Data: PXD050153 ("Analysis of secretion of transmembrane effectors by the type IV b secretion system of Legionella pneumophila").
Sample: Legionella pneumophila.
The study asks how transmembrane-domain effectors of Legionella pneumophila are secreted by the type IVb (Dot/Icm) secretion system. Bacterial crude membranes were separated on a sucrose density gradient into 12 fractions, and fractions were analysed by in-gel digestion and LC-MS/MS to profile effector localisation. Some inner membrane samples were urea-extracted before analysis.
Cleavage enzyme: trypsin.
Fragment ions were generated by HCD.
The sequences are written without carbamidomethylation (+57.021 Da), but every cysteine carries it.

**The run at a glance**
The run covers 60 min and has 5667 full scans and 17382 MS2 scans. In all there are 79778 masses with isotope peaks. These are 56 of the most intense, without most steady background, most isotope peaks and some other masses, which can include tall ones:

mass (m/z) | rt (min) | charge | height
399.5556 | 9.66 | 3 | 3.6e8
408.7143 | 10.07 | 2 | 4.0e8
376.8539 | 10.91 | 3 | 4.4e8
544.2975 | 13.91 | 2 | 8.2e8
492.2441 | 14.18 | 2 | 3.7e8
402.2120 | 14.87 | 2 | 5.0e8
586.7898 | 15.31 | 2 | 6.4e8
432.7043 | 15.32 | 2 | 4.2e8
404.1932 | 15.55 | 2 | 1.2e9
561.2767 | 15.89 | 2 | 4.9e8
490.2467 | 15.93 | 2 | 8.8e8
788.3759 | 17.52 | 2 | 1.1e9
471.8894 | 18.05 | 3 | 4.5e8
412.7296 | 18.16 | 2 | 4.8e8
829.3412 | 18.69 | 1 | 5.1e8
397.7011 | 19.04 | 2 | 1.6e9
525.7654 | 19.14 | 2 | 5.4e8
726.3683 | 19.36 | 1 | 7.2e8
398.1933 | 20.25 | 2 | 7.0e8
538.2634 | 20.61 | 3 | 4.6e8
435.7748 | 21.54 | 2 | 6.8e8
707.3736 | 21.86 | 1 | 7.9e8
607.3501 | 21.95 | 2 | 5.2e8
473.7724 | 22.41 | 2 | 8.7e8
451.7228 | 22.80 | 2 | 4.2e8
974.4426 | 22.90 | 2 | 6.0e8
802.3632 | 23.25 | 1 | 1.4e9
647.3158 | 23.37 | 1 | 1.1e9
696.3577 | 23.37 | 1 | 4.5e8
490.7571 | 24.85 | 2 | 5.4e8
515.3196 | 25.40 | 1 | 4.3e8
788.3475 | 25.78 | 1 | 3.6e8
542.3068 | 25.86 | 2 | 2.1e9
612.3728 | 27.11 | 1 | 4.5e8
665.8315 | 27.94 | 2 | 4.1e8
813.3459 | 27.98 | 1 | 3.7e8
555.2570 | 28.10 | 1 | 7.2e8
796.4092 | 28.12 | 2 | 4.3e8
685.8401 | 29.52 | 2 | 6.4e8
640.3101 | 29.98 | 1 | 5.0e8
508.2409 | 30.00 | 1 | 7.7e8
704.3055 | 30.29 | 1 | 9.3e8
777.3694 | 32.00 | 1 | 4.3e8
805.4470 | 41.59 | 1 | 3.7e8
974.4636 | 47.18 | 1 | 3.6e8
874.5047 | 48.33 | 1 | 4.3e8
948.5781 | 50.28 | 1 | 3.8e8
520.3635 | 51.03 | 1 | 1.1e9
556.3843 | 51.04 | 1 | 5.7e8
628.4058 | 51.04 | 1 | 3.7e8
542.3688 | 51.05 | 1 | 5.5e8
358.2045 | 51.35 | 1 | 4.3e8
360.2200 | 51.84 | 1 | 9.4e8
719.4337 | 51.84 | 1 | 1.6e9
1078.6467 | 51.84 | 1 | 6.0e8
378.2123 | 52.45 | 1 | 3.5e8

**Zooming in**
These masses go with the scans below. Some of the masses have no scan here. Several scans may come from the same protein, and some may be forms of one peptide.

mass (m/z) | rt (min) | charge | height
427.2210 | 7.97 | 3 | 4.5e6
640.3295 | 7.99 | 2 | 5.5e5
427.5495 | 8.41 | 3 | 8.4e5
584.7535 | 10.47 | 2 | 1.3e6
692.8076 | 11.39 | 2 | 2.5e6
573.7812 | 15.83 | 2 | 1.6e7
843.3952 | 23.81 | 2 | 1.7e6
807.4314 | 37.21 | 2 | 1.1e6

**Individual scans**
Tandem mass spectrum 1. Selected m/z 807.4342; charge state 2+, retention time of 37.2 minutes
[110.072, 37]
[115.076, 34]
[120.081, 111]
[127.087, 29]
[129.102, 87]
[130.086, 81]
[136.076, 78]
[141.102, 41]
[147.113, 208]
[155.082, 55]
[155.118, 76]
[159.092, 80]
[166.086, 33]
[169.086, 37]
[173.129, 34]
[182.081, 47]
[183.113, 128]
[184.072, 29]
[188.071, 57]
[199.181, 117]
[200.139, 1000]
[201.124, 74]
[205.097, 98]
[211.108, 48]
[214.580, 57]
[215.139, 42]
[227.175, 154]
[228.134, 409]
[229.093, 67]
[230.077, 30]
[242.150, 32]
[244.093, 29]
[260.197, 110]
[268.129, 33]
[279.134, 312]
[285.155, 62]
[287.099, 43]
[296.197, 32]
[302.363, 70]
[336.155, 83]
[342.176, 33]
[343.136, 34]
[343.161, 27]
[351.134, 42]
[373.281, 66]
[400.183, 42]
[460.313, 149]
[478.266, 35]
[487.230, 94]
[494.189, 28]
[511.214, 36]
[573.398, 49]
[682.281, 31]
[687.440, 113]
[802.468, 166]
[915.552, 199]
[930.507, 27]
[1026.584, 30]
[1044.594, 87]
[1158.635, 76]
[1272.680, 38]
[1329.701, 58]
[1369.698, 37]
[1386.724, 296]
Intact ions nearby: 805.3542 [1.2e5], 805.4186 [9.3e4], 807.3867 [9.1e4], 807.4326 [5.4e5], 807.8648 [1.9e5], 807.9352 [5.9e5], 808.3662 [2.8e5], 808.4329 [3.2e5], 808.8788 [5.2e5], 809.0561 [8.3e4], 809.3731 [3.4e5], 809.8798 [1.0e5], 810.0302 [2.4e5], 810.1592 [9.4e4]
Peak identities: 147.113 -> y1+ +K | 260.197 -> y2+ +I | 373.281 -> y3+ +L | 460.313 -> y4+ +S | 573.398 -> y5+ +L | 687.440 -> y6+ +N | 802.468 -> y7+ +D | 915.552 -> y8+ +L | 1044.594 -> y9+ +E | 1158.635 -> y10+ +N | 1272.680 -> y11+ +N | 1329.701 -> y12+ +G | 1386.724 -> y13+ +G | 228.134 -> b2+ +NI | 285.155 -> b3+ +G | 342.176 -> b4+ +G | 129.102 -> y1-H2O+ | 130.086 -> y1-NH3+ | 1026.584 -> y9-H2O+ | 1369.698 -> y13-NH3+ | 211.108 -> b2-NH3+ | 268.129 -> b3-NH3+ | 682.281 -> b7-NH3+ | 200.139 -> a2+ | 173.129 -> int LS-CO | 183.113 -> int LS-H2O | 199.181 -> int LI-CO | 201.124 -> int LS | 227.175 -> int LI | 229.093 -> int NN | 230.077 -> int DN | 244.093 -> int NE | 343.136 -> int GGNN | 343.161 -> int LDN
Proposed peptide: NIGGNNELDNLSLIK
Certainty: probable
Other possibilities: none
Source protein: dTDP-glucose 4,6-dehydratase (rfbB, A0AAN2UW64)

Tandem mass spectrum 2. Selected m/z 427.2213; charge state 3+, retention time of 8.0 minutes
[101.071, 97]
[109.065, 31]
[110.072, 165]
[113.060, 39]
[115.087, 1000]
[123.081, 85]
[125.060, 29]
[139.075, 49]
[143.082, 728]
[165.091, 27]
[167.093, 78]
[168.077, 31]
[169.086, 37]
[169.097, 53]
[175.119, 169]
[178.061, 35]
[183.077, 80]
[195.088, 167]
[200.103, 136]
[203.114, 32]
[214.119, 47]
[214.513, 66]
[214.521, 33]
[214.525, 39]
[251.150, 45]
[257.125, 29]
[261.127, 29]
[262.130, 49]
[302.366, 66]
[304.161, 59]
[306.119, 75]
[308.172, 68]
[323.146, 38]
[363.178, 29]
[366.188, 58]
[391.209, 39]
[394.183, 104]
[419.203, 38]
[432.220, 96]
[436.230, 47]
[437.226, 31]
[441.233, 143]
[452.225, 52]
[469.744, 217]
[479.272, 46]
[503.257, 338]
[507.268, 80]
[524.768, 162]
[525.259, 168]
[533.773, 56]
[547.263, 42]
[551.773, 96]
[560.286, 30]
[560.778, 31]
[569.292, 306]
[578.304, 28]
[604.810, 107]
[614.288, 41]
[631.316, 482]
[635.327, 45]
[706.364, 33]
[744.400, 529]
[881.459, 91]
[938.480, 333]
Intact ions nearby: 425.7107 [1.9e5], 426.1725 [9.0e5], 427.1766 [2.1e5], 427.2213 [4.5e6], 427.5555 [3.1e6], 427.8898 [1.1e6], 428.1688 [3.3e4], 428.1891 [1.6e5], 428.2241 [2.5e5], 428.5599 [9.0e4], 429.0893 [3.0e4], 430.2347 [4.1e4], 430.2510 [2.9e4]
Peak identities: 175.119 -> y1+ +R | 304.161 -> y2+ +E | 432.220 -> y3+ +Q | 503.257 -> y4+ +A | 631.316 -> y5+ +Q | 744.400 -> y6+ +L | 881.459 -> y7+ +H | 441.233 -> y7++ | 938.480 -> y8+ +G | 469.744 -> y8++ | 533.773 -> y9++ +Q | 569.292 -> y10++ +A | 604.810 -> y11++ +A | 143.082 -> b2+ +AA | 214.119 -> b3+ +A | 614.288 -> y5-NH3+ | 524.768 -> y9-H2O++ | 525.259 -> y9-NH3++ | 560.286 -> y10-H2O++ | 560.778 -> y10-NH3++ | 115.087 -> a2+ | 167.093 -> int GH-CO | 195.088 -> int GH | 200.103 -> int AQ | 251.150 -> int HL | 257.125 -> int AQG | 308.172 -> int GHL | 323.146 -> int QGH | 394.183 -> int AQGH | 436.230 -> int QGHL | 101.071 -> immonium Q | 110.072 -> immonium H
Proposed peptide: AAAQGHLQAQER
Certainty: confident
Other possibilities: none
Source protein: TPR repeat protein (lpg1062, Q5ZWM3)

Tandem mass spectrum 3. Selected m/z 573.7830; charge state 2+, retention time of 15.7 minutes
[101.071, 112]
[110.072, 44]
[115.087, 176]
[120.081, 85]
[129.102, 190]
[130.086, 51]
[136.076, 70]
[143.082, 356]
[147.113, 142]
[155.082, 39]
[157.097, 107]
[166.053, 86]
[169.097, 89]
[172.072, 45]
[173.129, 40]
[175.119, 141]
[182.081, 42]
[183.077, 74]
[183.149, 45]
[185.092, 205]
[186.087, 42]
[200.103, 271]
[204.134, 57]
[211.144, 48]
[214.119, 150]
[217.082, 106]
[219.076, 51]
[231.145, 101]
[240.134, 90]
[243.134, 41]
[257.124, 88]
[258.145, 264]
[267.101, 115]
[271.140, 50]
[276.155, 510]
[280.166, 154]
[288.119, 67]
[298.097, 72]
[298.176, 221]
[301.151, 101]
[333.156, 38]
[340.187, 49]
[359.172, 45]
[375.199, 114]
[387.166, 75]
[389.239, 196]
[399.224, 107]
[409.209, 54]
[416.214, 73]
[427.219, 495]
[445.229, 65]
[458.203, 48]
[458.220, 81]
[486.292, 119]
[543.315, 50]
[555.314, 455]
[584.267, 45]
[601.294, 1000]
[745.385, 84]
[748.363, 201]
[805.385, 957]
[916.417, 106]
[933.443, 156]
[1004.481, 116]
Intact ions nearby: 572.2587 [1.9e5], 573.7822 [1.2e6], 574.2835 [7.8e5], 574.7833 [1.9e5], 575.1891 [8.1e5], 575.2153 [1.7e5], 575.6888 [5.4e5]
Peak identities: 175.119 -> y1+ +R | 375.199 -> y3+ +AE | 601.294 -> y5+ +PE | 301.151 -> y5++ | 748.363 -> y6+ +F | 805.385 -> y7+ +G | 933.443 -> y8+ +Q | 1004.481 -> y9+ +A | 143.082 -> b2+ +AA | 214.119 -> b3+ +A | 584.267 -> y5-NH3+ | 916.417 -> y8-NH3+ | 458.220 -> y8-H2O++ | 115.087 -> a2+ | 257.124 -> int AQG | 271.140 -> int AAQ | 333.156 -> int QGF | 101.071 -> immonium Q | 120.081 -> immonium F
Proposed peptide: AAAQGFPEAER
Certainty: confident
Other possibilities: none
Source protein: TPR repeat protein (lpg1062, Q5ZWM3)

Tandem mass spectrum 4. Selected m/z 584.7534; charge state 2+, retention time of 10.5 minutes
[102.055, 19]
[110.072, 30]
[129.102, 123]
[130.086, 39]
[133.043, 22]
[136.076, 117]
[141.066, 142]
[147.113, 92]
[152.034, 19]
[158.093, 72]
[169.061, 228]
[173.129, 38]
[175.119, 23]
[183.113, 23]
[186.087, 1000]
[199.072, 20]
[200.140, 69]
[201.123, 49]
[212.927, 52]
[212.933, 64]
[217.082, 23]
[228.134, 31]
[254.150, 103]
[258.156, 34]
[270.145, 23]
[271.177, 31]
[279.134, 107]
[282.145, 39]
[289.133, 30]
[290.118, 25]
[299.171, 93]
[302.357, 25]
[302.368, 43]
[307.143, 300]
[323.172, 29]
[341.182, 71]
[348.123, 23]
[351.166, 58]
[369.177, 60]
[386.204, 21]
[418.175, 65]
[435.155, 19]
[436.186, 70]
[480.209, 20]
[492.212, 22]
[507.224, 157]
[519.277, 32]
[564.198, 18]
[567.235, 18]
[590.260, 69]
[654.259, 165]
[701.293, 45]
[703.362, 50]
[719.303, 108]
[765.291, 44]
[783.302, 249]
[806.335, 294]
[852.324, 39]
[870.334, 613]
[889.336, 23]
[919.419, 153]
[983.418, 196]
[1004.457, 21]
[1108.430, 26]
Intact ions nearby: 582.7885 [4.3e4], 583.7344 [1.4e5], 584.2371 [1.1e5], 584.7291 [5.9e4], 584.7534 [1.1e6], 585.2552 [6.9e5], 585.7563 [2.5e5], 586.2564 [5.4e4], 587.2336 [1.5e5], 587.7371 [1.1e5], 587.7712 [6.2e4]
Peak identities: 147.113 -> y1+ +K | 307.143 -> y2+ +C | 436.186 -> y3+ +E | 507.224 -> y4+ +A | 654.259 -> y5+ +M(ox) | 783.302 -> y6+ +E | 870.334 -> y7+ +S | 983.418 -> y8+ +L | 492.212 -> y8++ | 186.087 -> b2+ +AN | 299.171 -> b3+ +L | 386.204 -> b4+ +S | 129.102 -> y1-H2O+ | 130.086 -> y1-NH3+ | 289.133 -> y2-H2O+ | 290.118 -> y2-NH3+ | 418.175 -> y3-H2O+ | 590.260 -> y5-CH4SO+ | 719.303 -> y6-CH4SO+ | 765.291 -> y6-H2O+ | 806.335 -> y7-CH4SO+ | 852.324 -> y7-H2O+ | 919.419 -> y8-CH4SO+ | 169.061 -> b2-NH3+ | 282.145 -> b3-NH3+ | 369.177 -> b4-NH3+ | 158.093 -> a2+ | 271.177 -> a3+ | 173.129 -> int LS-CO | 183.113 -> int LS-H2O | 199.072 -> int SE-H2O | 200.140 -> int NL-CO | 201.123 -> int LS | 217.082 -> int SE | 228.134 -> int NL | 348.123 -> int EM(ox)A | 435.155 -> int SEM(ox)A | 102.055 -> immonium E | 133.043 -> immonium C(cam)
Proposed peptide: ANLSEM(ox)AECK
Certainty: confident
Other possibilities: none
Source protein: dTDP-glucose 4,6-dehydratase (rfbB, A0AAN2UW64)

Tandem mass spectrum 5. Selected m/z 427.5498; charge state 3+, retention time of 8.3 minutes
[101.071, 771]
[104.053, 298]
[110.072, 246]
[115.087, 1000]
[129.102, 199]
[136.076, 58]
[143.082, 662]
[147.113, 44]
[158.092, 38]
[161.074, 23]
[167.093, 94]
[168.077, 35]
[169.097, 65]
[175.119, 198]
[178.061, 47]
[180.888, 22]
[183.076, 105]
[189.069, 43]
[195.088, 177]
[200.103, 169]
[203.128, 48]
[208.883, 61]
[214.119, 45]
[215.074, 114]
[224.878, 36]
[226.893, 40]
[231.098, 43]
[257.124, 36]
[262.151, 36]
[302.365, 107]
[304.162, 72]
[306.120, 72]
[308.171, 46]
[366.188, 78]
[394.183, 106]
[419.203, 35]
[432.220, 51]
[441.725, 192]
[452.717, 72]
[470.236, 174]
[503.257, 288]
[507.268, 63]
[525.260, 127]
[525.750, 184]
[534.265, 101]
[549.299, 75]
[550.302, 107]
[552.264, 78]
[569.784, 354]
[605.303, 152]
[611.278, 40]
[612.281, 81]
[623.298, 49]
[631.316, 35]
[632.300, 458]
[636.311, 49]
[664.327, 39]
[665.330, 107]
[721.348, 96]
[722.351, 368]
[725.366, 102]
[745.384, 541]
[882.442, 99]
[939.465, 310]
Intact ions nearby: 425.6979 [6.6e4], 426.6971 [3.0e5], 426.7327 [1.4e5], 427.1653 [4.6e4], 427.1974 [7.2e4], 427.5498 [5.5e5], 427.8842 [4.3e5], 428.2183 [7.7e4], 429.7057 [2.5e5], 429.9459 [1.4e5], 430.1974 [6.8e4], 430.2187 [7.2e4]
Compared with scan 2, this peptide measures about 0.99 Da heavier. The peaks in common include that scan's b2+, b3+, y1+, y2+, y3+ and y4+. Shifted by that mass, divided by the ion's charge: that scan's y5+ to 632.300, y6+ to 745.384, y7+ to 882.442, y7++ to 441.725, y8+ to 939.465.
Peak identities: 175.119 -> y1+ +R | 304.162 -> y2+ +E | 432.220 -> y3+ +Q | 503.257 -> y4+ +A | 632.300 -> y5+ +Q(deam) | 745.384 -> y6+ +L | 882.442 -> y7+ +H | 441.725 -> y7++ | 939.465 -> y8+ +G | 470.236 -> y8++ | 534.265 -> y9++ +Q | 569.784 -> y10++ +A | 605.303 -> y11++ +A | 143.082 -> b2+ +AA | 214.119 -> b3+ +A | 158.092 -> y1-NH3+ | 525.260 -> y9-H2O++ | 525.750 -> y9-NH3++ | 115.087 -> a2+ | 167.093 -> int GH-CO | 195.088 -> int GH | 200.103 -> int AQ | 257.124 -> int AQG | 308.171 -> int GHL | 394.183 -> int AQGH | 101.071 -> immonium Q | 110.072 -> immonium H
Proposed peptide: AAAQGHLQ(deam)AQER
Certainty: confident
Other possibilities: none
Source protein: TPR repeat protein (lpg1062, Q5ZWM3)

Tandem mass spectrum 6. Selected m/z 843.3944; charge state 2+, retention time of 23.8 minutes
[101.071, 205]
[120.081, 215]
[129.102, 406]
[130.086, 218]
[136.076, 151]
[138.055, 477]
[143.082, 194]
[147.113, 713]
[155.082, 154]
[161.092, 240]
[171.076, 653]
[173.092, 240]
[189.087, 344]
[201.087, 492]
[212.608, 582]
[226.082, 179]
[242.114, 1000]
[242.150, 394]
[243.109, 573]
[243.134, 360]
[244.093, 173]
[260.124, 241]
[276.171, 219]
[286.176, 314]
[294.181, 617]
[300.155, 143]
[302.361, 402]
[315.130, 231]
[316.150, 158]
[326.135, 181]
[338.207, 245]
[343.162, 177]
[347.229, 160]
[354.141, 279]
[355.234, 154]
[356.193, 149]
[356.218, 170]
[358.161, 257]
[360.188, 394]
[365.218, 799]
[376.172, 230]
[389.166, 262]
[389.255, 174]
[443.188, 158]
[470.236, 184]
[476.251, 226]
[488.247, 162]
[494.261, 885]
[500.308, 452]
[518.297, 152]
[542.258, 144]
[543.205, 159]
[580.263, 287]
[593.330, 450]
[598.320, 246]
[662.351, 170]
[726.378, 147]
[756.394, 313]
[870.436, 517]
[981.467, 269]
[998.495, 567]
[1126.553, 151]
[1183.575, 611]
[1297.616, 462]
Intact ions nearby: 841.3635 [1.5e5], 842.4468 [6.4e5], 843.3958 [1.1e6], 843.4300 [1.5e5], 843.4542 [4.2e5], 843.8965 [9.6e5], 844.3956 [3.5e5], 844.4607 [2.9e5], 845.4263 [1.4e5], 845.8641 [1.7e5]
Peak identities: 147.113 -> y1+ +K | 294.181 -> y2+ +F | 365.218 -> y3+ +A | 494.261 -> y4+ +E | 593.330 -> y5+ +V | 756.394 -> y6+ +Y | 870.436 -> y7+ +N | 998.495 -> y8+ +Q | 1126.553 -> y9+ +Q | 1183.575 -> y10+ +G | 1297.616 -> y11+ +N | 189.087 -> b2+ +ST | 260.124 -> b3+ +A | 389.166 -> b4+ +E | 129.102 -> y1-H2O+ | 130.086 -> y1-NH3+ | 276.171 -> y2-H2O+ | 476.251 -> y4-H2O+ | 981.467 -> y8-NH3+ | 171.076 -> b2-H2O+ | 242.114 -> b3-H2O+ | 543.205 -> b6-NH3+ | 161.092 -> a2+ | 155.082 -> int TA-H2O | 173.092 -> int TA | 201.087 -> int AE | 226.082 -> int EN-H2O | 243.109 -> int QN | 244.093 -> int EN | 300.155 -> int VEA | 315.130 -> int AEN | 101.071 -> immonium Q | 120.081 -> immonium F | 136.076 -> immonium Y
Proposed peptide: STAENGQQNYVEAFK
Certainty: confident
Other possibilities: none
Source protein: TPR repeat protein (lpg1062, Q5ZWM3)

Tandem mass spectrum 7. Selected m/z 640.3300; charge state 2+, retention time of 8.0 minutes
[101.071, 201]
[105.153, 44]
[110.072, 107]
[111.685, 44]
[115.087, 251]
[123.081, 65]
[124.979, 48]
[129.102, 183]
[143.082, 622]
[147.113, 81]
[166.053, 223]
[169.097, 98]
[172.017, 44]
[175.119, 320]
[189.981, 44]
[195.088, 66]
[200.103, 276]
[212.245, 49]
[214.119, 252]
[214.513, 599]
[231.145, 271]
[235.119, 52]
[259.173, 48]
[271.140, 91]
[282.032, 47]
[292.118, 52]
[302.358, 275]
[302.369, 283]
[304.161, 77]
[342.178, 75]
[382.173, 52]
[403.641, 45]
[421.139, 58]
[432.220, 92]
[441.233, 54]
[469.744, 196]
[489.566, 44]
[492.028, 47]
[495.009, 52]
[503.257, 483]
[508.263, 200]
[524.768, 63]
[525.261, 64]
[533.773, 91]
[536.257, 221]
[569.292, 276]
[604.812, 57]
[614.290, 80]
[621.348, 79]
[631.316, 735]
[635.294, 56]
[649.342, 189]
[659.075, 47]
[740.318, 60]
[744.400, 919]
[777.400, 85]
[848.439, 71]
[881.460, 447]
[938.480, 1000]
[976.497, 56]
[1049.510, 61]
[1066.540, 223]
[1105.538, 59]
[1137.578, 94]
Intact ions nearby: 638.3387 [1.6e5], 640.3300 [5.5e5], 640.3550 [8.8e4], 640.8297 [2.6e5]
Same neutral mass as scan 2, at another charge and at about the same time. Recurring here: that scan's y6+, y7+, y7++, y8+, y8++, y9++, y10++ and y11++.
Peak identities: 175.119 -> y1+ +R | 304.161 -> y2+ +E | 432.220 -> y3+ +Q | 503.257 -> y4+ +A | 631.316 -> y5+ +Q | 744.400 -> y6+ +L | 881.460 -> y7+ +H | 441.233 -> y7++ | 938.480 -> y8+ +G | 469.744 -> y8++ | 1066.540 -> y9+ +Q | 533.773 -> y9++ | 1137.578 -> y10+ +A | 569.292 -> y10++ | 604.812 -> y11++ +A | 143.082 -> b2+ +AA | 214.119 -> b3+ +A | 342.178 -> b4+ +Q | 536.257 -> b6+ +GH | 649.342 -> b7+ +L | 777.400 -> b8+ +Q | 848.439 -> b9+ +A | 976.497 -> b10+ +Q | 1105.538 -> b11+ +E | 614.290 -> y5-NH3+ | 1049.510 -> y9-NH3+ | 524.768 -> y9-H2O++ | 525.261 -> y9-NH3++ | 382.173 -> b5-NH3+ | 115.087 -> a2+ | 508.263 -> a6+ | 621.348 -> a7+ | 195.088 -> int GH | 200.103 -> int AQ | 271.140 -> int AAQ | 101.071 -> immonium Q | 110.072 -> immonium H
Proposed peptide: AAAQGHLQAQER
Certainty: confident
Other possibilities: none
Source protein: TPR repeat protein (lpg1062, Q5ZWM3)

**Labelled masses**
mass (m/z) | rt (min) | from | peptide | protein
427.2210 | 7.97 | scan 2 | AAAQGHLQAQER | TPR repeat protein (Q5ZWM3)
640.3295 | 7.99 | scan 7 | AAAQGHLQAQER | TPR repeat protein (Q5ZWM3)
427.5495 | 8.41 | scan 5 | AAAQGHLQ(deam)AQER | TPR repeat protein (Q5ZWM3)
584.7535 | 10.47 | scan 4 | ANLSEM(ox)AECK | rfbB
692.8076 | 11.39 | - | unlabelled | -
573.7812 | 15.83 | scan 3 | AAAQGFPEAER | TPR repeat protein (Q5ZWM3)
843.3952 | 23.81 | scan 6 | STAENGQQNYVEAFK | TPR repeat protein (Q5ZWM3)
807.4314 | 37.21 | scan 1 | NIGGNNELDNLSLIK | rfbB

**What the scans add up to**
- Scans 1 and 4: 2 peptides of dTDP-glucose 4,6-dehydratase (rfbB, A0AAN2UW64). These scans cover residues 64-73 and 272-286 of its 359 residues.
- Scans 2, 3, 5, 6 and 7: 3 peptides of TPR repeat protein (lpg1062, Q5ZWM3). These scans cover residues 143-153, 160-174 and 323-334 of its 342 residues.